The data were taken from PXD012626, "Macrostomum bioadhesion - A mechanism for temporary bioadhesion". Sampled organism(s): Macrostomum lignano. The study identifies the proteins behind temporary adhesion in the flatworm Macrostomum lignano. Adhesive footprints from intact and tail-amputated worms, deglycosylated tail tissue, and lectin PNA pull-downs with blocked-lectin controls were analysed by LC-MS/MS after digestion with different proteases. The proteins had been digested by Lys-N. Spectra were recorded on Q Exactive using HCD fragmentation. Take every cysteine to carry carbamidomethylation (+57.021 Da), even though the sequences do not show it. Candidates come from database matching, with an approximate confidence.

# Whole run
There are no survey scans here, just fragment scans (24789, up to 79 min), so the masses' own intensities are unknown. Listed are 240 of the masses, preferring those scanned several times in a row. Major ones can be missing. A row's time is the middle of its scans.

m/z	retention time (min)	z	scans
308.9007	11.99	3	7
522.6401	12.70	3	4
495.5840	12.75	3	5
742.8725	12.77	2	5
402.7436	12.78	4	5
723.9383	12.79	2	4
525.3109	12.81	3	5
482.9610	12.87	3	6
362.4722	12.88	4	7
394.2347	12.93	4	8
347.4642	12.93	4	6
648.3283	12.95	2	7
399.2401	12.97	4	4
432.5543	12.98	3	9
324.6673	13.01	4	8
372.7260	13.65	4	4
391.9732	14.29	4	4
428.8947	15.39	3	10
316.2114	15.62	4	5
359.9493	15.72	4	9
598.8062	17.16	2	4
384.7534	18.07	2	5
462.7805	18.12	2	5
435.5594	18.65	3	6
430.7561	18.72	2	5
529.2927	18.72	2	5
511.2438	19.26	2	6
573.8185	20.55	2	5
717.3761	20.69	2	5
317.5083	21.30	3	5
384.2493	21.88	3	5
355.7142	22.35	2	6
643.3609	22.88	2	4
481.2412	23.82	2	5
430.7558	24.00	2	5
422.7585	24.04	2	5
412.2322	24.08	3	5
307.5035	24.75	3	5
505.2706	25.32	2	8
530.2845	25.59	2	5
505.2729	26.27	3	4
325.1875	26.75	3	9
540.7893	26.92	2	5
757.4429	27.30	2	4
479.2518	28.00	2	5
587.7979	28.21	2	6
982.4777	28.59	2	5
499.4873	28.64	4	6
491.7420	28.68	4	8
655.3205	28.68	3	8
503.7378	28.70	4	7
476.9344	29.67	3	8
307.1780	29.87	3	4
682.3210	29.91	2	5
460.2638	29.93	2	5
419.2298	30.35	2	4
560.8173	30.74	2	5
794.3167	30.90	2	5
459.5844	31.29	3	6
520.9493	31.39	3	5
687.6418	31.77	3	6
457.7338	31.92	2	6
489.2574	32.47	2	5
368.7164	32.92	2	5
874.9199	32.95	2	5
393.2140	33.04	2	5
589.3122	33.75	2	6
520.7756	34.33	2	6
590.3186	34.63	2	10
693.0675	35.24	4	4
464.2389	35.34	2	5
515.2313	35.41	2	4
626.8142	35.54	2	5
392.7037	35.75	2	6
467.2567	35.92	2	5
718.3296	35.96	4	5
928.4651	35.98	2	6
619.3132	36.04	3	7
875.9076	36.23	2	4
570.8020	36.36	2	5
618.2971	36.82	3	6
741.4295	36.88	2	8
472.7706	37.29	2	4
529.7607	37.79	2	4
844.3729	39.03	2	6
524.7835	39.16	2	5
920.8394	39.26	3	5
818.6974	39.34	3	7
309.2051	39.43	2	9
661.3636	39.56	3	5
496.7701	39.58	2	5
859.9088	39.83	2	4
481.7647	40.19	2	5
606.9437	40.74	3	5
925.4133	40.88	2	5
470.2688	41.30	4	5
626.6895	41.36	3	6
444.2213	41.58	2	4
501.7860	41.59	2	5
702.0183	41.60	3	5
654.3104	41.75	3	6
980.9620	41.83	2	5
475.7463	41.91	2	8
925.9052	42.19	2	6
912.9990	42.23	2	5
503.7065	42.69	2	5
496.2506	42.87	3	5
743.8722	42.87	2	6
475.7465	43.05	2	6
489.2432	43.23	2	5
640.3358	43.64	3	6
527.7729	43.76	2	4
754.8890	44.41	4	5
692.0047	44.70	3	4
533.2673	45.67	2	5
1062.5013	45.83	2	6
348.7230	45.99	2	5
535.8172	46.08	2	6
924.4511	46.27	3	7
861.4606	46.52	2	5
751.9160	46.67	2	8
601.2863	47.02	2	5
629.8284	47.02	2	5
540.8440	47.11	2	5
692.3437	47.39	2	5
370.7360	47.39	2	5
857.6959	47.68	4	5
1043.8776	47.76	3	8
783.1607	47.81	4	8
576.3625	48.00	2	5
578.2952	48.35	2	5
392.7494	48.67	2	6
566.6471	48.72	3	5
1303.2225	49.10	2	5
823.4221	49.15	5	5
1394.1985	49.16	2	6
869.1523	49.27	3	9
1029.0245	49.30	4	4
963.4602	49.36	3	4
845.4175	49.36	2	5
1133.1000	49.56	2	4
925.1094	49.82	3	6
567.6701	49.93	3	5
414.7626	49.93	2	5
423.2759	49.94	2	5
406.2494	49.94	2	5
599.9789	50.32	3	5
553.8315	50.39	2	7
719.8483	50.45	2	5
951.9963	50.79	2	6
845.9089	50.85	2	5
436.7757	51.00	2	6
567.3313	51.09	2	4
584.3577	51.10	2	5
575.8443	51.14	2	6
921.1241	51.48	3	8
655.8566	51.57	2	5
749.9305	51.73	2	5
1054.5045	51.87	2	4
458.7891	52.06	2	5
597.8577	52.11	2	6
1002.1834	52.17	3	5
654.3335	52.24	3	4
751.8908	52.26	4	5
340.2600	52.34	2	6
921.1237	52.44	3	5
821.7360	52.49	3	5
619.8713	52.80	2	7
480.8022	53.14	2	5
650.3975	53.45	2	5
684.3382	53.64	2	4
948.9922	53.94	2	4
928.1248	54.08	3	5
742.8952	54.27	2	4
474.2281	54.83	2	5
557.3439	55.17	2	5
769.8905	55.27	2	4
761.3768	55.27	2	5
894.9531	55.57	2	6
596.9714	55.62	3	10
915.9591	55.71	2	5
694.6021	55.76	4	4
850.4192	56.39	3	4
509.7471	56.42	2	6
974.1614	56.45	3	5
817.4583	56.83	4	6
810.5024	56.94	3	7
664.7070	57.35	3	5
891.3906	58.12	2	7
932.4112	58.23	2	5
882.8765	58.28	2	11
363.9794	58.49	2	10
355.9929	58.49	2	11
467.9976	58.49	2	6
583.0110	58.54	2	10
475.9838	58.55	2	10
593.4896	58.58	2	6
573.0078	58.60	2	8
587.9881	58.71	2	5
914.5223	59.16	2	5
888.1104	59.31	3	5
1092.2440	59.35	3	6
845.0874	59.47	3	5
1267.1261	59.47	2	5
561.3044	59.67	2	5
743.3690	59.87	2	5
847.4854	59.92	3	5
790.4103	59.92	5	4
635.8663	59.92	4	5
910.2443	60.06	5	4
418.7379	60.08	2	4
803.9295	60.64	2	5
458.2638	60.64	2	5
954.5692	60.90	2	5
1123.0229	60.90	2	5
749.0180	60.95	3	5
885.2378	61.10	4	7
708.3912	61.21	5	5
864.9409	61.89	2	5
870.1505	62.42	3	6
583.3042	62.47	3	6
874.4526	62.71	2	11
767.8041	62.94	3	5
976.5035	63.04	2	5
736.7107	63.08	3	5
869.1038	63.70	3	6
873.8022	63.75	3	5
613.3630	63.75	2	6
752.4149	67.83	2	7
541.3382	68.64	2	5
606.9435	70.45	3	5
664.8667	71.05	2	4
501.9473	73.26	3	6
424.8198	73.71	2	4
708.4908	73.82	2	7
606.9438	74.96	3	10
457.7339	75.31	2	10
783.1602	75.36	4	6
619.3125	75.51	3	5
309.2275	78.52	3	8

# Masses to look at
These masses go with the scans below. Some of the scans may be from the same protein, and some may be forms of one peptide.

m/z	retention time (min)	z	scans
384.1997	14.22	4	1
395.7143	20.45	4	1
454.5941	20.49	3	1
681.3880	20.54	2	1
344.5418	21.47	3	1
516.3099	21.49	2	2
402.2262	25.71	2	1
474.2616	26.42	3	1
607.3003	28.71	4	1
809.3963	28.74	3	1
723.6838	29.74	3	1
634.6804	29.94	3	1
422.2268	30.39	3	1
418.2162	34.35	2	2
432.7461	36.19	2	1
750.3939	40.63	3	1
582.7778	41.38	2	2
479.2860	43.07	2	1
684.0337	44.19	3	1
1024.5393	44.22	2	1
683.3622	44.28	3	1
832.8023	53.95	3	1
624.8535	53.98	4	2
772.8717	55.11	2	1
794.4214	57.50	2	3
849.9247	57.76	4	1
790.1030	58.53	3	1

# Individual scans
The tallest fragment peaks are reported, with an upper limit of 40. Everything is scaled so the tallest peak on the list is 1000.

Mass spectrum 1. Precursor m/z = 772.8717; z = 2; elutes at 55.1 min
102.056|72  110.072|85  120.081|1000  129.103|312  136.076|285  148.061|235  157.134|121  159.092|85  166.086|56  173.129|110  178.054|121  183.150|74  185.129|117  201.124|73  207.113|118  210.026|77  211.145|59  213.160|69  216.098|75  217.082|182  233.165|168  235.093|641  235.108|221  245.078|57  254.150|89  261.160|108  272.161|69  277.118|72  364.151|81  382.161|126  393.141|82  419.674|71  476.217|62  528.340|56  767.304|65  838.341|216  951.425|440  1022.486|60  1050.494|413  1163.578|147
Putative peptide: KCEFSDALVLFSE
Reliability: 99%
Not ruled out: none
Source protein: Heat shock protein 60 (A0A1I8JF38)
Fragment annotation: immonium F = 120.08, y2+ = 235.09, b8+ = 951.43, b9+ = 1050.49, y1+ = 148.06, FS internal = 235.11, b7+ = 838.34, y2-H2O+ = 217.08, LF-CO internal = 233.17, b10+ = 1163.58, y3+ = 382.16, AL-CO internal = 157.13, FS-CO internal = 207.11, AL internal = 185.13, LF internal = 261.16, y3-H2O+ = 364.15, immonium E = 102.06, EF internal = 277.12, b7++ = 419.67, LV internal = 213.16, b6+ = 767.30, b8++ = 476.22

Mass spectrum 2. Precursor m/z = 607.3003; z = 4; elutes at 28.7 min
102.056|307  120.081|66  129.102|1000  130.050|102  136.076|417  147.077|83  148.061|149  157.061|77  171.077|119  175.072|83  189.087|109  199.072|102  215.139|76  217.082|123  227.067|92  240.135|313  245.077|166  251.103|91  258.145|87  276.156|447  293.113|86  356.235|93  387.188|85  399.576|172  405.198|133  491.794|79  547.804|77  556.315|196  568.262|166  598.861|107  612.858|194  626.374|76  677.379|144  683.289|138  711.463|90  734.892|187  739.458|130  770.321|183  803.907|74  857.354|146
Putative peptide: KRVNQIKDEIEDTSSDYEKE
Reliability: 99%
Not ruled out: none
Source protein: Heat shock protein 60 (A0A1I8JF38)
Fragment annotation: y2+ = 276.16, immonium Y = 136.08, immonium E = 102.06, b9++ = 556.32, b10++ = 612.86, b12++ = 734.89, y6+ = 770.32, y4+ = 568.26, DE internal = 245.08, y1+ = 148.06, y7+ = 857.35, b11++ = 677.38, y5+ = 683.29, y3+ = 405.20, b6+ = 739.46, DT internal = 217.08, TS-H2O internal = 171.08, TS internal = 189.09, DT-H2O internal = 199.07, y1-H2O+ = 130.05, DE-H2O internal = 227.07, a6+ = 711.46, y2-H2O+ = 258.15, YE internal = 293.11, y3-H2O+ = 387.19, SS-CO internal = 147.08, SS internal = 175.07, b8++ = 491.79, SS-H2O internal = 157.06, b9-NH3++ = 547.80, b5+ = 626.37

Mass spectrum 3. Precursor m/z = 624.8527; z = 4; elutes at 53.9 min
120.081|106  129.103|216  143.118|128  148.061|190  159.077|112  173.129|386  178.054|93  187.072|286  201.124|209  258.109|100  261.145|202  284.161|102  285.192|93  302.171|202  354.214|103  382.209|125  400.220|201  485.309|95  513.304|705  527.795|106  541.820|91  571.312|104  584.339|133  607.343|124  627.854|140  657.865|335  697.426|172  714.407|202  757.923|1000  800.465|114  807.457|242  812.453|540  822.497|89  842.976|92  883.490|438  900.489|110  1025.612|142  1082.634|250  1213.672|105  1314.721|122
Putative peptide: KGVDILADAVSITMGPKGRNVILE
Reliability: 99%
Not ruled out: none
Source protein: Heat shock protein 60 (A0A1I8JF38)
Fragment annotation: y14++ = 757.92, b5+ = 513.30, b8+ = 812.45, b9+ = 883.49, SI-CO internal = 173.13, y12++ = 657.87, AD internal = 187.07, y10+ = 1082.63, y15++ = 807.46, SI internal = 201.12, y13++ = 714.41, SIT internal = 302.17, y2+ = 261.15, b4+ = 400.22, y1+ = 148.06, b7+ = 697.43, y9+ = 1025.61, b4-H2O+ = 382.21, y11++ = 607.34, y12+ = 1314.72, y7+ = 800.47, AD-CO internal = 159.08, y17++ = 900.49, y11+ = 1213.67, SIT-H2O internal = 284.16, ADA internal = 258.11, a5+ = 485.31, b3+ = 285.19, y16++ = 842.98, y10++ = 541.82

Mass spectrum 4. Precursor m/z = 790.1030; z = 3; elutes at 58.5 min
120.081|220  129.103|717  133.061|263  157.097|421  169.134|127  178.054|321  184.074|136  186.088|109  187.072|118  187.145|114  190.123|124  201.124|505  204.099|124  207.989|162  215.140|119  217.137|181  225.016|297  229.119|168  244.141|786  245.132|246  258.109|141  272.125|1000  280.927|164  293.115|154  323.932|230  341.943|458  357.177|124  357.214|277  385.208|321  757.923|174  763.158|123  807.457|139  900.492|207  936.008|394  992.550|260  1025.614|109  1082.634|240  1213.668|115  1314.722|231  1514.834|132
Compared with scan 3, the neutral mass is about 128.09 Da lighter. Recurring here: that scan's y9+, y10+, y11+, y12+, y14++, y15++ and y17++. Shifted by that mass: scan 3's b3+ to 157.10 (b2+ here), b4+ to 272.13 (b3+ here), b5+ to 385.21 (b4+ here).
Putative peptide: GVDILADAVSITMGPKGRNVILE
Reliability: 99%
Not ruled out: none
Source protein: Heat shock protein 60 (A0A1I8JF38)
Fragment annotation: b3+ = 272.13, a2+ = 129.10, SI internal = 201.12, b2+ = 157.10, y18++ = 936.01, b4+ = 385.21, a4+ = 357.21, y19++ = 992.55, y10+ = 1082.63, y12+ = 1314.72, y17++ = 900.49, y14++ = 757.92, DI internal = 229.12, ADA internal = 258.11, y15++ = 807.46, y14+ = 1514.83, ADAV internal = 357.18, IT internal = 215.14, AD internal = 187.07, y11+ = 1213.67, IT-CO internal = 187.15, y9+ = 1025.61

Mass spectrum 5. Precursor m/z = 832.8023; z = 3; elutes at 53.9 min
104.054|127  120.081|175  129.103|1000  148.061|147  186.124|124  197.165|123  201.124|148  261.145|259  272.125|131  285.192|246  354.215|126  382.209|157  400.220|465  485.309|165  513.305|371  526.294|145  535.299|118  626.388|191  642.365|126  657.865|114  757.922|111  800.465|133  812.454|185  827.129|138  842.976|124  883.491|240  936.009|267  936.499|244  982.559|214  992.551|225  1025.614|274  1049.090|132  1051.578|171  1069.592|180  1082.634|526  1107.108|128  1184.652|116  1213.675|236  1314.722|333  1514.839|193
Same neutral mass as scan 3, in a different charge state and at about the same time. Recurring here: that scan's y7+, y9+, y10+, y11+, y12+, y12++, y14++ and y16++.
Putative peptide: KGVDILADAVSITMGPKGRNVILE
Reliability: 99%
Not ruled out: none
Source protein: Heat shock protein 60 (A0A1I8JF38)
Fragment annotation: y10+ = 1082.63, b4+ = 400.22, b5+ = 513.31, y12+ = 1314.72, y9+ = 1025.61, y18++ = 936.01, y2+ = 261.15, b3+ = 285.19, b9+ = 883.49, y11+ = 1213.68, y19++ = 992.55, b10+ = 982.56, y14+ = 1514.84, b6+ = 626.39, b8+ = 812.45, b11+ = 1069.59, b11-H2O+ = 1051.58, a5+ = 485.31, b4-H2O+ = 382.21, SI internal = 201.12, y1+ = 148.06, b11-H2O++ = 526.29, precursor-NH3+++ = 827.13, y7+ = 800.47, y20++ = 1049.09, GVD internal = 272.13, immonium M = 104.05, b13++ = 642.37, b2+ = 186.12, y16++ = 842.98, b11++ = 535.30, y23++ = 1184.65, y12++ = 657.87, y14++ = 757.92

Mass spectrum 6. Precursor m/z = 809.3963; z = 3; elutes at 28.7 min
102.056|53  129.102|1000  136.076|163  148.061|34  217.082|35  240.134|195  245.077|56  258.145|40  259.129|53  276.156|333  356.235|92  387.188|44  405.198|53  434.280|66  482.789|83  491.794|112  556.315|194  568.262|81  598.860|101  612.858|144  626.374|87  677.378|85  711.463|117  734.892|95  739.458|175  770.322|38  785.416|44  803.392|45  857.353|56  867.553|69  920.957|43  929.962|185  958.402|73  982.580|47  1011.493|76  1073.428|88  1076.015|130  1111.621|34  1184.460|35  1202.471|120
The same neutral mass as scan 2, at another charge and at about the same time. Shared peaks include scan 2's b11++, b12++, y1+, y2+, y3+, y4+, y6+ and y7+.
Putative peptide: KRVNQIKDEIEDTSSDYEKE
Reliability: 99%
Not ruled out: none
Source protein: Heat shock protein 60 (A0A1I8JF38)
Fragment annotation: y2+ = 276.16, b9++ = 556.32, b16++ = 929.96, b6+ = 739.46, immonium Y = 136.08, b10++ = 612.86, b18++ = 1076.02, y10+ = 1202.47, a6+ = 711.46, b8++ = 491.79, b12++ = 734.89, y9+ = 1073.43, b5+ = 626.37, b11++ = 677.38, b8-H2O++ = 482.79, y4+ = 568.26, b17++ = 1011.49, y8+ = 958.40, b7+ = 867.55, b7++ = 434.28, y7+ = 857.35, DE internal = 245.08, y2-NH3+ = 259.13, immonium E = 102.06, y3+ = 405.20, b8+ = 982.58, precursor-H2O+++ = 803.39, b13++ = 785.42, y3-H2O+ = 387.19, b16-H2O++ = 920.96, y2-H2O+ = 258.15, y6+ = 770.32, DT internal = 217.08, y10-H2O+ = 1184.46, y1+ = 148.06, b9+ = 1111.62

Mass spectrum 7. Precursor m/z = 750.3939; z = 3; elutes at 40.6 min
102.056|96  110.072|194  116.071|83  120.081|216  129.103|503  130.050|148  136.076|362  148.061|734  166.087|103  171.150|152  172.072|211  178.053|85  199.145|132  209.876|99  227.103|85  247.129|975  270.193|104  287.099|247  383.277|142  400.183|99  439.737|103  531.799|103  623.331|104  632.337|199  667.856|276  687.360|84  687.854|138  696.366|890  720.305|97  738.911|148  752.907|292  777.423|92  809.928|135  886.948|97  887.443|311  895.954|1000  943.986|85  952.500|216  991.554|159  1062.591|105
Putative peptide: LRIPCHTIASNAGINGDLVVE
Reliability: 99%
Not ruled out: none
Source protein: Heat shock protein 60 (A0A1I8JF38)
Fragment annotation: b17++ = 895.95, y2+ = 247.13, b13++ = 696.37, y1+ = 148.06, b17-NH3++ = 887.44, b14++ = 752.91, b12++ = 667.86, NGD internal = 287.10, b18++ = 952.50, NG internal = 172.07, b11++ = 632.34, immonium H = 110.07, b8+ = 991.55, VV-CO internal = 171.15, y1-H2O+ = 130.05, b3+ = 383.28, b13-NH3++ = 687.85, b15++ = 809.93, VV internal = 199.15, b9+ = 1062.59, b2+ = 270.19, b5-NH3+ = 623.33, b7++ = 439.74, b9++ = 531.80, INGD internal = 400.18, b17-H2O++ = 886.95, immonium E = 102.06, b6+ = 777.42, b18-NH3++ = 943.99, b13-H2O++ = 687.36

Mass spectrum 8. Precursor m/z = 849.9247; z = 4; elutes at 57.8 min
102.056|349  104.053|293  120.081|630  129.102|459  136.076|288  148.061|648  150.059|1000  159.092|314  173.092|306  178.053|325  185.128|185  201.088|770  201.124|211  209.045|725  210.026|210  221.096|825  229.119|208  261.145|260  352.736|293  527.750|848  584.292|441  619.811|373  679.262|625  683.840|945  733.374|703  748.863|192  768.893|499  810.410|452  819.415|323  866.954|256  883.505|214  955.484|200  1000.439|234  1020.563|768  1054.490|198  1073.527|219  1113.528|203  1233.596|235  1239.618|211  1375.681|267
Putative peptide: SRHVSTQEEIAQVATISANGDRDIGNLIAEAM
Reliability: 90%
Not ruled out: none
Source protein: Heat shock protein 60 (A0A1I8JF38)
Fragment annotation: y1+ = 150.06, b12++ = 683.84, b9++ = 527.75, y2+ = 221.10, AE internal = 201.09, b13++ = 733.37, b14++ = 768.89, b15-H2O++ = 810.41, b10++ = 584.29, b11++ = 619.81, immonium E = 102.06, b15++ = 819.42, AT internal = 173.09, immonium M = 104.05, b26++ = 1375.68, b16-H2O++ = 866.95, b23++ = 1233.60, IS internal = 201.12, DI internal = 229.12, b9+ = 1054.49, IA internal = 185.13

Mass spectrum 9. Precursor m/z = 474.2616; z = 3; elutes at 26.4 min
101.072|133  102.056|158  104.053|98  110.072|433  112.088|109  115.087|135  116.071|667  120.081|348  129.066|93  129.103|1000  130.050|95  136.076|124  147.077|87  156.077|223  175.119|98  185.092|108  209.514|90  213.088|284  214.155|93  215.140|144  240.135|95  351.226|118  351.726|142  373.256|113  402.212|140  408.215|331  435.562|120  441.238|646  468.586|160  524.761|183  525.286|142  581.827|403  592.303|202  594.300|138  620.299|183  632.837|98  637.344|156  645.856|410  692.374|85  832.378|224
Putative peptide: RSISREGFDRVV
Reliability: 75%
Not ruled out: another sequence or form - 25%
Source protein: Heat shock protein 60 (A0A1I8JF38), if the peptide is right
Fragment annotation: immonium F = 120.08, b9++ = 524.76, precursor-NH3+++ = 468.59, immonium E = 102.06, y7-H2O++ = 402.21, b10-NH3++ = 594.30, y3+ = 373.26, immonium R-NH3 = 112.09, y11++ = 632.84, y6+ = 692.37

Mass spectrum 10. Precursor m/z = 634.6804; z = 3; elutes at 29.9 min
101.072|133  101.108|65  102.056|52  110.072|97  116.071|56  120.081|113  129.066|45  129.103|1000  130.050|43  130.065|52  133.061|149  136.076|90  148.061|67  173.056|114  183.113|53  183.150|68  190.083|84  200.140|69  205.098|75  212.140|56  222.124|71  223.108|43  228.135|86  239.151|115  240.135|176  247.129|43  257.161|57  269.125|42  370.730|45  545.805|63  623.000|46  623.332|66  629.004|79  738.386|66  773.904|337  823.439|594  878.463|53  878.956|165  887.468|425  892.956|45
Putative peptide: KQVAQQEAERARFLVE
Reliability: 90%
Not ruled out: none
Source protein: Prohibitin (BOX15_Mlig007060g1, A0A267DEF5)
Fragment annotation: y14++ = 823.44, y15++ = 887.47, y13++ = 773.90, b2-NH3+ = 240.14, y15-NH3++ = 878.96, immonium Q = 101.07, b2-H2O+ = 239.15, immonium F = 120.08, QV internal = 228.14, precursor-NH3+++ = 629.00, QV-CO internal = 200.14, y1+ = 148.06, y12++ = 738.39, a1+ = 101.11, y9++ = 545.81, b2+ = 257.16, y15-H2O++ = 878.46, immonium E = 102.06, y1-H2O+ = 130.05, y2+ = 247.13

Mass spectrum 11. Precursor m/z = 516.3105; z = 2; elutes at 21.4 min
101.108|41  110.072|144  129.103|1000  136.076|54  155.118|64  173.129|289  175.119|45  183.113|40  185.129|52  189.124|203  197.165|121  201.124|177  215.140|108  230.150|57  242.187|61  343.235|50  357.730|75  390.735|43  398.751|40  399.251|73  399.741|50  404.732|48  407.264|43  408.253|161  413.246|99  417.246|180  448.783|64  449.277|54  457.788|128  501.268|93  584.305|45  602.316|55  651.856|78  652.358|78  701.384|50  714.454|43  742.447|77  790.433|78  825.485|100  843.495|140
Putative peptide: KITKDGVTVA
Reliability: 90%
Not ruled out: none
Source protein: Heat shock protein 60 (A0A1I8JF38)
Fragment annotation: y2+ = 189.12, b8+ = 843.50, b8-H2O+ = 825.49, b8-H2O++ = 413.25, y8+ = 790.43, b7+ = 742.45, b2+ = 242.19, b3+ = 343.24, a7+ = 714.45, a1+ = 101.11

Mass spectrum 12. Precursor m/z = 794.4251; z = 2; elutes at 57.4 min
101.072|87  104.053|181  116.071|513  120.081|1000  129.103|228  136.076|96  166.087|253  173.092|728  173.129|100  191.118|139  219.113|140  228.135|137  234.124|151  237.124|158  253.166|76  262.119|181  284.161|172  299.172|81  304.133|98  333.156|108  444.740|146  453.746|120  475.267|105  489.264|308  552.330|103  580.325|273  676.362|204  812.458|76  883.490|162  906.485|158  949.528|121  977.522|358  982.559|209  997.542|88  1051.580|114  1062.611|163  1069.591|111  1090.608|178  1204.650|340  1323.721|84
Putative peptide: KGVDILADAVSITMGP isolated at M+1
Reliability: 90%
Not ruled out: none
Source protein: Heat shock protein 60 (A0A1I8JF38)
Fragment annotation: y2+ = 173.09, y1+ = 116.07, b10+ = 982.56, immonium M = 104.05, b9+ = 883.49, b11-H2O+ = 1051.58, b11+ = 1069.59, y3+ = 304.13, b8+ = 812.46

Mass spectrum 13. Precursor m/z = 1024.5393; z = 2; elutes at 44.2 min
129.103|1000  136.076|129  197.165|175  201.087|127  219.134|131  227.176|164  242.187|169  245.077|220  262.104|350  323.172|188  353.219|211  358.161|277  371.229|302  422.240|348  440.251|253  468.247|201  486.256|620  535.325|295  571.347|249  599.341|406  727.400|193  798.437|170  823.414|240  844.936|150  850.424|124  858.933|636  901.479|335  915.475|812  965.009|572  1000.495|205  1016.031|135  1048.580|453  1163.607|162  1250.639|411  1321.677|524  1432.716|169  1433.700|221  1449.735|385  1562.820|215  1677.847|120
Putative peptide: KLEDIQASDFGRVGEAIVT
Reliability: 99%
Not ruled out: none
Source protein: Heat shock protein 60 (A0A1I8JF38)
Fragment annotation: b17++ = 915.48, b16++ = 858.93, b4+ = 486.26, b18++ = 965.01, y13+ = 1321.68, y10+ = 1048.58, y12+ = 1250.64, b5+ = 599.34, y14+ = 1449.74, b3+ = 371.23, LED internal = 358.16, a5+ = 571.35, b15++ = 823.41, ED internal = 245.08, y15+ = 1562.82, b3-H2O+ = 353.22, b9+ = 1000.50, b4-H2O+ = 468.25, b6+ = 727.40, b7+ = 798.44, b2+ = 242.19, y14-NH3+ = 1432.72, y11+ = 1163.61, precursor-NH3++ = 1016.03, y2+ = 219.13, EA internal = 201.09, b16-NH3++ = 850.42, y16+ = 1677.85

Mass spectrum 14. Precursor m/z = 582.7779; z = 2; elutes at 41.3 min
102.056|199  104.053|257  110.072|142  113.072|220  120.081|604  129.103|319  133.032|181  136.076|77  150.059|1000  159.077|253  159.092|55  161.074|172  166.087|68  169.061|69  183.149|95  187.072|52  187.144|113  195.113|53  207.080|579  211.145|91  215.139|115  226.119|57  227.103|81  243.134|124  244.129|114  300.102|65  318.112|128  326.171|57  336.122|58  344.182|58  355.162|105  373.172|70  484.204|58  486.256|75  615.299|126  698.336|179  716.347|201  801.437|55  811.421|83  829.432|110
Putative peptide: KDELETIEGM
Reliability: 99%
Not ruled out: none
Source protein: Heat shock protein 60 (A0A1I8JF38)
Fragment annotation: y1+ = 150.06, y2+ = 207.08, immonium M = 104.05, EG-CO internal = 159.08, b6+ = 716.35, immonium E = 102.06, b6-H2O+ = 698.34, y3-H2O+ = 318.11, b5+ = 615.30, EL internal = 243.13, TI internal = 215.14, b2+ = 244.13, TI-CO internal = 187.14, b7+ = 829.43, b3-H2O+ = 355.16, b7-H2O+ = 811.42, b2-NH3+ = 227.10, b4+ = 486.26, b3+ = 373.17, EG-H2O internal = 169.06, y3+ = 336.12, LET internal = 344.18, b2-H2O+ = 226.12, LET-H2O internal = 326.17, a7+ = 801.44, EG internal = 187.07

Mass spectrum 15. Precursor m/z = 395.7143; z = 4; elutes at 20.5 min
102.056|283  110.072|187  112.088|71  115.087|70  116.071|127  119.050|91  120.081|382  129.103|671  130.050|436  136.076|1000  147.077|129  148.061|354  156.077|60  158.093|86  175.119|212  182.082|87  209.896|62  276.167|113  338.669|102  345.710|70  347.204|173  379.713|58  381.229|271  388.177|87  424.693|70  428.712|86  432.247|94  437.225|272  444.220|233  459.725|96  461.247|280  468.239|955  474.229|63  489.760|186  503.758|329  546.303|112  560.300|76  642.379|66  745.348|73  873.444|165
Putative peptide: KRDRYTDALNATR
Reliability: 99%
Not ruled out: none
Source protein: Heat shock protein 60 (A0A1I8JF38)
Fragment annotation: immonium Y = 136.08, b7++ = 468.24, b8++ = 503.76, y4+ = 461.25, y4-NH3+ = 444.22, y1+ = 175.12, y3+ = 347.20, y2+ = 276.17, b7-NH3++ = 459.73, y1-NH3+ = 158.09, b9++ = 560.30, immonium R-NH3 = 112.09

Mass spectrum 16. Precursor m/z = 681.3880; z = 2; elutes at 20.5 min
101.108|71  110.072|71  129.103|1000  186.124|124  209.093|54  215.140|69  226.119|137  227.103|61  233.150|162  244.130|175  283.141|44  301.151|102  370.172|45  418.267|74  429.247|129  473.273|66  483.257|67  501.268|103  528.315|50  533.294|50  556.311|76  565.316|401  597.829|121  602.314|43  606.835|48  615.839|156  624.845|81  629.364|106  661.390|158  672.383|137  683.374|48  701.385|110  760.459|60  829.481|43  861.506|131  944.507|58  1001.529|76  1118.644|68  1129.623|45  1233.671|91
Putative peptide: KDGSITVKDGKTL
Reliability: 99%
Not ruled out: none
Source protein: Heat shock protein 60 (A0A1I8JF38)
Fragment annotation: b11++ = 565.32, b2+ = 244.13, y2+ = 233.15, y6+ = 661.39, b12++ = 615.84, b2-H2O+ = 226.12, precursor-H2O++ = 672.38, y8+ = 861.51, KDGK internal = 429.25, GK internal = 186.12, b7+ = 701.39, b5+ = 501.27, b3+ = 301.15, y12+ = 1233.67, b10+ = 1001.53, b11-H2O++ = 556.31, y4+ = 418.27, a1+ = 101.11, y2-H2O+ = 215.14, y11+ = 1118.64, b5-H2O+ = 483.26, a5+ = 473.27, b2-NH3+ = 227.10, y7+ = 760.46, b9+ = 944.51, y5+ = 533.29, b12-H2O++ = 606.84, b7-H2O+ = 683.37, b11+ = 1129.62, b4-H2O+ = 370.17, b3-H2O+ = 283.14, b6+ = 602.31, b8+ = 829.48

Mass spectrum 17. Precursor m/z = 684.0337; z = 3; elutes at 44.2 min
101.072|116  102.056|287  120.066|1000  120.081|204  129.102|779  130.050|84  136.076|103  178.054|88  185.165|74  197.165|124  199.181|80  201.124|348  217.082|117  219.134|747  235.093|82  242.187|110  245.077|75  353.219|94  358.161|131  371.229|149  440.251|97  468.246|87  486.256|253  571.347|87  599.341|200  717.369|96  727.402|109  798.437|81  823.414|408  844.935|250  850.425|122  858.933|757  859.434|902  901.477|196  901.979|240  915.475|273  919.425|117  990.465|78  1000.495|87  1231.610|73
Putative peptide: KLEDIQASDFGRVGEAIVT isolated at M+2
Reliability: 99%
Not ruled out: none
Source protein: Heat shock protein 60 (A0A1I8JF38)
Fragment annotation: y1+ = 120.07, b16++ isotope = 859.43, b16++ = 858.93, y2+ = 219.13, b15++ = 823.41, y2-H2O+ = 201.12, y1-H2O+ = 102.06, b17++ = 915.48, b4+ = 486.26, immonium F = 120.08, b5+ = 599.34, b3+ = 371.23, LED internal = 358.16, b16-NH3++ = 850.43, ED-CO internal = 217.08, immonium Q = 101.07, b2+ = 242.19, b6+ = 727.40, b3-H2O+ = 353.22, a5+ = 571.35, b4-H2O+ = 468.25, b9+ = 1000.50, b7+ = 798.44, ED internal = 245.08

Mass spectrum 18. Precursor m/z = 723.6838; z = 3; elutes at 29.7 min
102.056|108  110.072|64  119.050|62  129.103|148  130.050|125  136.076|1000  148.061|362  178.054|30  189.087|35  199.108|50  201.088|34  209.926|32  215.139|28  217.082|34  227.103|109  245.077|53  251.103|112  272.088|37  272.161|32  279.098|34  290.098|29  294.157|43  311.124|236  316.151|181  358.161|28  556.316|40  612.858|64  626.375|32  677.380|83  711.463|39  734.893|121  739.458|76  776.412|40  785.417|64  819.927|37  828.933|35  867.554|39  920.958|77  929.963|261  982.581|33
Against scan 6, the neutral mass is about 257.14 Da lighter. Shared peaks include scan 6's b8+, b9++, b10++, b11++, b12++, b13++, b16++ and y1+. Shifted by that mass: that scan's y4+ to 311.12 (y2+ here).
Putative peptide: KRVNQIKDEIEDTSSDYE
Reliability: 99%
Not ruled out: none
Source protein: Heat shock protein 60 (A0A1I8JF38)
Fragment annotation: immonium Y = 136.08, y1+ = 148.06, b16++ = 929.96, y2+ = 311.12, y1-H2O+ = 130.05, b12++ = 734.89, DY-CO internal = 251.10, immonium E = 102.06, b11++ = 677.38, b16-H2O++ = 920.96, b6+ = 739.46, b10++ = 612.86, b13++ = 785.42, DE internal = 245.08, b13-H2O++ = 776.41, b9++ = 556.32, a6+ = 711.46, b7+ = 867.55, b14-H2O++ = 819.93, SSD-H2O internal = 272.09, TS internal = 189.09, b14++ = 828.93, DT internal = 217.08, DY internal = 279.10, b8+ = 982.58, b5+ = 626.38, SSD internal = 290.10, DEI internal = 358.16

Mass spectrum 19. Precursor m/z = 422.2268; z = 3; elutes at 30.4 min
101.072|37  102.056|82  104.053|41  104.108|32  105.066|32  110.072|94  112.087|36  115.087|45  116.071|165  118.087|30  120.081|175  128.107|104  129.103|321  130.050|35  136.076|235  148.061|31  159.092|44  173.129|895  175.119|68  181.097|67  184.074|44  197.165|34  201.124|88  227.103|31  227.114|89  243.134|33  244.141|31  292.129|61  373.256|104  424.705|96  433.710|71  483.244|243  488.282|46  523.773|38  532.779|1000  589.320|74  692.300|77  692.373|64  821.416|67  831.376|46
Putative peptide: SISREGFDRVV
Reliability: 99%
Not ruled out: none
Source protein: Heat shock protein 60 (A0A1I8JF38)
Fragment annotation: y9++ = 532.78, a2+ = 173.13, immonium F = 120.08, y3+ = 373.26, b2+ = 201.12, immonium E = 102.06, y10++ = 589.32, y7+ = 821.42, y6+ = 692.37, y4+ = 488.28, y9-H2O++ = 523.77, immonium R-NH3 = 112.09, SR internal = 244.14, y1+ = 118.09

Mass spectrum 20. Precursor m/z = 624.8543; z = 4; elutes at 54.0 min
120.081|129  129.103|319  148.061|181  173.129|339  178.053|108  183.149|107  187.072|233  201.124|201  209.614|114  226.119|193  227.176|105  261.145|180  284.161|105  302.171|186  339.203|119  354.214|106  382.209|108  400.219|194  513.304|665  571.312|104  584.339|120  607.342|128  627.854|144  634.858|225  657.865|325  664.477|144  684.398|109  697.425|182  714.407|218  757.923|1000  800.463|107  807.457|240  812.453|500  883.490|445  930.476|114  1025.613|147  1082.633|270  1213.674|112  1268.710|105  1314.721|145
Same neutral mass as scan 5, at another charge and at about the same time. The peaks in common include scan 5's y2+, y7+, y9+, y10+, y11+, y12+, y12++ and y14++.
Putative peptide: KGVDILADAVSITMGPKGRNVILE
Reliability: 99%
Not ruled out: none
Source protein: Heat shock protein 60 (A0A1I8JF38)
Fragment annotation: y14++ = 757.92, b5+ = 513.30, b8+ = 812.45, b9+ = 883.49, SI-CO internal = 173.13, y12++ = 657.87, y10+ = 1082.63, y15++ = 807.46, AD internal = 187.07, y13++ = 714.41, SI internal = 201.12, b4+ = 400.22, SIT internal = 302.17, b7+ = 697.43, y1+ = 148.06, y2+ = 261.15, y9+ = 1025.61, y12+ = 1314.72, y11++ = 607.34, y11+ = 1213.67, b4-H2O+ = 382.21, y7+ = 800.46, IL internal = 227.18, SIT-H2O internal = 284.16

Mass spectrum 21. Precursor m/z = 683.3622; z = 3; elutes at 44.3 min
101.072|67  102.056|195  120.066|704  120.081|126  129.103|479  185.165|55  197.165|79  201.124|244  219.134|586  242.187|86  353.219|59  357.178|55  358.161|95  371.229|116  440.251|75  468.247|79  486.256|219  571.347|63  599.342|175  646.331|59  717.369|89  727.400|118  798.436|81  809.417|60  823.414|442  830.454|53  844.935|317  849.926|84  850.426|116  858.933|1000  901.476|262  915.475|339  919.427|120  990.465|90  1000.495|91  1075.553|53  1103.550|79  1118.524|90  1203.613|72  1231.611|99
Same neutral mass as scan 13, at another charge and at about the same time. The peaks in common include that scan's b5+, b6+, b7+, b9+, b15++, b16++, b17++ and y2+.
Putative peptide: KLEDIQASDFGRVGEAIVT
Reliability: 99%
Not ruled out: none
Source protein: Heat shock protein 60 (A0A1I8JF38)
Fragment annotation: b16++ = 858.93, y1+ = 120.07, y2+ = 219.13, b15++ = 823.41, b17++ = 915.48, y2-H2O+ = 201.12, b4+ = 486.26, y1-H2O+ = 102.06, b5+ = 599.34, immonium F = 120.08, b6+ = 727.40, b3+ = 371.23, b16-NH3++ = 850.43, LED internal = 358.16, b9+ = 1000.50, b2+ = 242.19, b16-H2O++ = 849.93, b7+ = 798.44, b4-H2O+ = 468.25, immonium Q = 101.07, a5+ = 571.35, b3-H2O+ = 353.22, DIQ internal = 357.18

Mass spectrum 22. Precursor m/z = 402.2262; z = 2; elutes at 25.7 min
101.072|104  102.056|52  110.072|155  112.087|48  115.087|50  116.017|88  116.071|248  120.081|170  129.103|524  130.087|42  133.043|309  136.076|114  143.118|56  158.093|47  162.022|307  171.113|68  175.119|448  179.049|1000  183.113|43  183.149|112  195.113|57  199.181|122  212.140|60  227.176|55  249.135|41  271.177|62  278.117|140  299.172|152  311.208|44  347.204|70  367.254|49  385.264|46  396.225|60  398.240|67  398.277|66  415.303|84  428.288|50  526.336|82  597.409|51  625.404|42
Putative peptide: KVGLQVC
Reliability: 95%
Not ruled out: none
Source protein: Heat shock protein 60 (A0A1I8JF38)
Fragment annotation: y1+ = 179.05, immonium C(cam) = 133.04, GLQ internal = 299.17, y2+ = 278.12, immonium Q = 101.07, b5+ = 526.34, VGLQ internal = 398.24, b4+ = 398.28, a6+ = 597.41, b6+ = 625.40

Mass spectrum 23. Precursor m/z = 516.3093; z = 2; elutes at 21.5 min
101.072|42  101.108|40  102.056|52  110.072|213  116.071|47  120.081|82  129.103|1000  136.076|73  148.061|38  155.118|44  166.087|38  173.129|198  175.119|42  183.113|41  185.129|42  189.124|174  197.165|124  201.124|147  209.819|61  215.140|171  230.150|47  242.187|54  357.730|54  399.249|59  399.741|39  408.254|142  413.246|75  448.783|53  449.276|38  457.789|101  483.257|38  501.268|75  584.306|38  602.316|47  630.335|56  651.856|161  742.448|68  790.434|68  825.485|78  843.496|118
Same precursor as scan 11 and at about the same time. Recurring here: scan 11's b2+, b7+, b8+, y2+ and y8+.
Putative peptide: KITKDGVTVA
Reliability: 90%
Not ruled out: none
Source protein: Heat shock protein 60 (A0A1I8JF38)
Fragment annotation: y2+ = 189.12, b8+ = 843.50, b8-H2O+ = 825.49, b8-H2O++ = 413.25, y8+ = 790.43, b7+ = 742.45, b2+ = 242.19, a1+ = 101.11

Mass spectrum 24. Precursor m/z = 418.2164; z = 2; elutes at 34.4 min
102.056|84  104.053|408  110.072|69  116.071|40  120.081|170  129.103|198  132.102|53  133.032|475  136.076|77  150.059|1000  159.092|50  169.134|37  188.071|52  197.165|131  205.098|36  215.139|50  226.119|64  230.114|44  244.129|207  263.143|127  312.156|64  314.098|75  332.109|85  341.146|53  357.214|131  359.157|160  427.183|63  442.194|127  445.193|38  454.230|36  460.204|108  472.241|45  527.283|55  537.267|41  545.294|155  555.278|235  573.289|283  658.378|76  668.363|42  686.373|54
Putative peptide: KDDTLLM
Reliability: 99%
Not ruled out: none
Source protein: Heat shock protein 60 (A0A1I8JF38)
Fragment annotation: y1+ = 150.06, immonium M = 104.05, b5+ = 573.29, b5-H2O+ = 555.28, b2+ = 244.13, b3+ = 359.16, a5+ = 545.29, y2+ = 263.14, b4-H2O+ = 442.19, b4+ = 460.20, DDT internal = 332.11, a6+ = 658.38, DDT-H2O internal = 314.10, b2-H2O+ = 226.12, b6+ = 686.37, b3-H2O+ = 341.15, TL internal = 215.14, b6-H2O+ = 668.36, DDTL internal = 445.19

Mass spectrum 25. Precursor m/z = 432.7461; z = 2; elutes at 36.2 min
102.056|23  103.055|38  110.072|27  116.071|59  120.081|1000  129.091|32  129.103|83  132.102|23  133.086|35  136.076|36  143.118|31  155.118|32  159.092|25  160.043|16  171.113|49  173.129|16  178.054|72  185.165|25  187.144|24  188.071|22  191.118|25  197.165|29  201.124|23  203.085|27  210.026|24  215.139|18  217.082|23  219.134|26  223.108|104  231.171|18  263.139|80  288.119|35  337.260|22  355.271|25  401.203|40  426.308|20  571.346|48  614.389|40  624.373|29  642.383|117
Putative peptide: KLLSEAFG
Reliability: 90%
Not ruled out: none
Source protein: Prohibitin (BOX15_Mlig007060g1, A0A267DEF5)
Fragment annotation: immonium F = 120.08, b6+ = 642.38, y2+ = 223.11, b5+ = 571.35, LSEA internal = 401.20, a6+ = 614.39, SEA internal = 288.12, b6-H2O+ = 624.37, b3+ = 355.27, immonium E = 102.06, LS internal = 201.12, SE internal = 217.08, b3-H2O+ = 337.26, LS-CO internal = 173.13

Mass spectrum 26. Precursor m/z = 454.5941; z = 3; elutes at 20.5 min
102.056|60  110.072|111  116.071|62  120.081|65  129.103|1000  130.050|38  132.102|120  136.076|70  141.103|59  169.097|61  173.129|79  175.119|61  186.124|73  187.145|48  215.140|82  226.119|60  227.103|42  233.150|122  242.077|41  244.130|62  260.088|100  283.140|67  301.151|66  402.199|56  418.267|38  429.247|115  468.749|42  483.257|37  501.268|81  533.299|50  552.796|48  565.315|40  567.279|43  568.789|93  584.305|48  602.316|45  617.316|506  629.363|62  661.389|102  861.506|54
Same neutral mass as scan 16, in a different charge state and at about the same time. Recurring here: scan 16's b5+, b6+, b11++, y2+, y4+, y5+, y6+ and y8+.
Putative peptide: KDGSITVKDGKTL
Reliability: 99%
Not ruled out: none
Source protein: Heat shock protein 60 (A0A1I8JF38)
Fragment annotation: y2+ = 233.15, y1+ = 132.10, KDGK internal = 429.25, y6+ = 661.39, DGS internal = 260.09, y2-H2O+ = 215.14, b5+ = 501.27, b3-H2O+ = 283.14, b3+ = 301.15, b2+ = 244.13, b2-H2O+ = 226.12, DGKT internal = 402.20, y8+ = 861.51, y5+ = 533.30, b6-H2O+ = 584.31, b6+ = 602.32, b2-NH3+ = 227.10, DGS-H2O internal = 242.08, b11++ = 565.32, y4+ = 418.27, b5-H2O+ = 483.26

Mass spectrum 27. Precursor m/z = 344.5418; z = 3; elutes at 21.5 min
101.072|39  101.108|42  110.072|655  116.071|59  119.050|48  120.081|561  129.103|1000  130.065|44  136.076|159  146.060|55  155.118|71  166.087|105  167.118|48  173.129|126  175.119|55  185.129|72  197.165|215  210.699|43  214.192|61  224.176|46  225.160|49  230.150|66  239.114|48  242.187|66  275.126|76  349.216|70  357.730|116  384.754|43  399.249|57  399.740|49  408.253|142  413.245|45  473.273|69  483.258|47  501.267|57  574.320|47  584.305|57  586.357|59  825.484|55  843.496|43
Putative peptide: KITKDGVTVA
Reliability: 90%
Not ruled out: none
Source protein: Heat shock protein 60 (A0A1I8JF38)
Fragment annotation: b2+ = 242.19, a2+ = 214.19, b5+ = 586.36, b8-H2O+ = 825.48, b2-NH3+ = 225.16, b2-H2O+ = 224.18, b8-H2O++ = 413.25, b8+ = 843.50, a1+ = 101.11

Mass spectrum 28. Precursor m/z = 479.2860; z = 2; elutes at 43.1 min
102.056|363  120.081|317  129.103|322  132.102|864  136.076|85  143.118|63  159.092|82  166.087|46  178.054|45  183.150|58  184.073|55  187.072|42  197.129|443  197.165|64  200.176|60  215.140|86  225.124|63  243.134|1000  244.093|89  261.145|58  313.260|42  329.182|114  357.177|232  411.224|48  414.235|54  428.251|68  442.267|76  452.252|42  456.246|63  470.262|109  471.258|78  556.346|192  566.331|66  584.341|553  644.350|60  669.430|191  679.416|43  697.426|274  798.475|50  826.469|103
Putative peptide: KVGEGLIEL
Reliability: 99%
Not ruled out: none
Source protein: Prohibitin (BOX15_Mlig007060g1, A0A267DEF5)
Fragment annotation: y2-H2O+ = 243.13, y1+ = 132.10, b6+ = 584.34, immonium E = 102.06, b7+ = 697.43, GEGL internal = 357.18, a6+ = 556.35, a7+ = 669.43, b8+ = 826.47, GEG internal = 244.09, b5+ = 471.26, b6-H2O+ = 566.33, a2+ = 200.18, y2+ = 261.15, b4+ = 414.24, a8+ = 798.48, b7-H2O+ = 679.42, GE internal = 187.07

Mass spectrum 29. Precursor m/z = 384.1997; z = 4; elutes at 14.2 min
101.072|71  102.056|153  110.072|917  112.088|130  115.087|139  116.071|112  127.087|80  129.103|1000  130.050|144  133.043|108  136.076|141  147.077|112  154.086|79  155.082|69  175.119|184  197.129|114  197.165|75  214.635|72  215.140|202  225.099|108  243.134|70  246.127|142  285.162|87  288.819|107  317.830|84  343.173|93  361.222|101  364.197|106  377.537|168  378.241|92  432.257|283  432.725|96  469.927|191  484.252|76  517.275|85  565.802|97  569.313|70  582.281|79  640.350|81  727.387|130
Putative peptide: KLEPDSHSAHAVRS
Reliability: 99%
Not ruled out: none
Source protein: Ig-like domain-containing protein (BOX15_Mlig013657g1, A0A267DY46)
Fragment annotation: immonium H = 110.07, y4+ = 432.26, immonium E = 102.06, y7+ = 727.39, immonium R-NH3 = 112.09, y8+++ = 288.82, y7++ = 364.20, y3+ = 361.22, y8++ = 432.73, y5++ = 285.16, y9+++ = 317.83, y6+ = 640.35, y11++ = 582.28, y7+++ = 243.13, y5+ = 569.31

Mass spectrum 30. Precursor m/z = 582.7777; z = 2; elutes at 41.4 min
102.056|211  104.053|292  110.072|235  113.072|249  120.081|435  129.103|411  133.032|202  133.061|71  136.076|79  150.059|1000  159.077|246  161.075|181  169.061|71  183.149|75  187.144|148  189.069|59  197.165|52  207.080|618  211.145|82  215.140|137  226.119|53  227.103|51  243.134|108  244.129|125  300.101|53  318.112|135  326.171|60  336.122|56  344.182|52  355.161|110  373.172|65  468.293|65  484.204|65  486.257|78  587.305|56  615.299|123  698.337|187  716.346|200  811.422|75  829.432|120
The same precursor as scan 14 and at about the same time. Shared peaks include scan 14's b3+, b4+, b5+, b6+, b7+, y1+, y2+ and y3+.
Putative peptide: KDELETIEGM
Reliability: 99%
Not ruled out: none
Source protein: Heat shock protein 60 (A0A1I8JF38)
Fragment annotation: y1+ = 150.06, y2+ = 207.08, immonium M = 104.05, immonium E = 102.06, b6+ = 716.35, b6-H2O+ = 698.34, TI-CO internal = 187.14, TI internal = 215.14, y3-H2O+ = 318.11, b2+ = 244.13, b5+ = 615.30, b7+ = 829.43, b3-H2O+ = 355.16, EL internal = 243.13, b4+ = 486.26, b7-H2O+ = 811.42, b3+ = 373.17, LET-H2O internal = 326.17, y2-H2O+ = 189.07, y3+ = 336.12, a5+ = 587.31, b2-H2O+ = 226.12, LET internal = 344.18, b2-NH3+ = 227.10

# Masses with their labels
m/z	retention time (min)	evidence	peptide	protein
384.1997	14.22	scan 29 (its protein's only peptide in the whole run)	KLEPDSHSAHAVRS	Ig-like domain-containing protein (A0A267DY46) (rests on one peptide)
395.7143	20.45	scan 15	KRDRYTDALNATR	Heat shock protein 60 (A0A1I8JF38)
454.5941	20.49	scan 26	KDGSITVKDGKTL	Heat shock protein 60 (A0A1I8JF38)
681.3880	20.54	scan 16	KDGSITVKDGKTL	Heat shock protein 60 (A0A1I8JF38)
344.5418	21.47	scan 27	KITKDGVTVA	Heat shock protein 60 (A0A1I8JF38)
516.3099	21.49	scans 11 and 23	KITKDGVTVA	Heat shock protein 60 (A0A1I8JF38)
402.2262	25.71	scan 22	KVGLQVC	Heat shock protein 60 (A0A1I8JF38)
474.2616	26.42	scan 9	RSISREGFDRVV (uncertain)	Heat shock protein 60 (A0A1I8JF38), if the peptide is right
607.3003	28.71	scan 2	KRVNQIKDEIEDTSSDYEKE	Heat shock protein 60 (A0A1I8JF38)
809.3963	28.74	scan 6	KRVNQIKDEIEDTSSDYEKE	Heat shock protein 60 (A0A1I8JF38)
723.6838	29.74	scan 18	KRVNQIKDEIEDTSSDYE	Heat shock protein 60 (A0A1I8JF38)
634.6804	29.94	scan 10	KQVAQQEAERARFLVE	Prohibitin (A0A267DEF5)
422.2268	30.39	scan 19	SISREGFDRVV	Heat shock protein 60 (A0A1I8JF38)
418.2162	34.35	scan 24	KDDTLLM	Heat shock protein 60 (A0A1I8JF38)
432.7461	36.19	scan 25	KLLSEAFG	Prohibitin (A0A267DEF5)
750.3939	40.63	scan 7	LRIPCHTIASNAGINGDLVVE	Heat shock protein 60 (A0A1I8JF38)
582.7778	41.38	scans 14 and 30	KDELETIEGM	Heat shock protein 60 (A0A1I8JF38)
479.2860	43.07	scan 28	KVGEGLIEL	Prohibitin (A0A267DEF5)
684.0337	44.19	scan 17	KLEDIQASDFGRVGEAIVT isolated at M+2	Heat shock protein 60 (A0A1I8JF38)
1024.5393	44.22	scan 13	KLEDIQASDFGRVGEAIVT	Heat shock protein 60 (A0A1I8JF38)
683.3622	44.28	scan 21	KLEDIQASDFGRVGEAIVT	Heat shock protein 60 (A0A1I8JF38)
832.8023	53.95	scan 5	KGVDILADAVSITMGPKGRNVILE	Heat shock protein 60 (A0A1I8JF38)
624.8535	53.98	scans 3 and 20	KGVDILADAVSITMGPKGRNVILE	Heat shock protein 60 (A0A1I8JF38)
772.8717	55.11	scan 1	KCEFSDALVLFSE	Heat shock protein 60 (A0A1I8JF38)
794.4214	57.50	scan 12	KGVDILADAVSITMGP isolated at M+1	Heat shock protein 60 (A0A1I8JF38)
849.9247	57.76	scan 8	SRHVSTQEEIAQVATISANGDRDIGNLIAEAM	Heat shock protein 60 (A0A1I8JF38)
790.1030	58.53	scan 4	GVDILADAVSITMGPKGRNVILE	Heat shock protein 60 (A0A1I8JF38)

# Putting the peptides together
- Scans 1, 2, 3, 4, 5, 6, 7, 8, 11, 12, 13, 14, 15, 16, 17, 18, 19, 20, 21, 22, 23, 24, 26, 27 and 30: 16 peptides of Heat shock protein 60 (A0A1I8JF38). These scans cover residues 45-68, 75-84, 125-135, 162-193, 198-220, 239-251, 295-301, 336-361, 372-391, 420-432 and 475-495 of its 584 residues. Scan 9 may belong here too.
- Scans 10, 25 and 28: 3 peptides of Prohibitin (BOX15_Mlig007060g1, A0A267DEF5). These scans cover residues 190-205 and 226-242 of its 276 residues.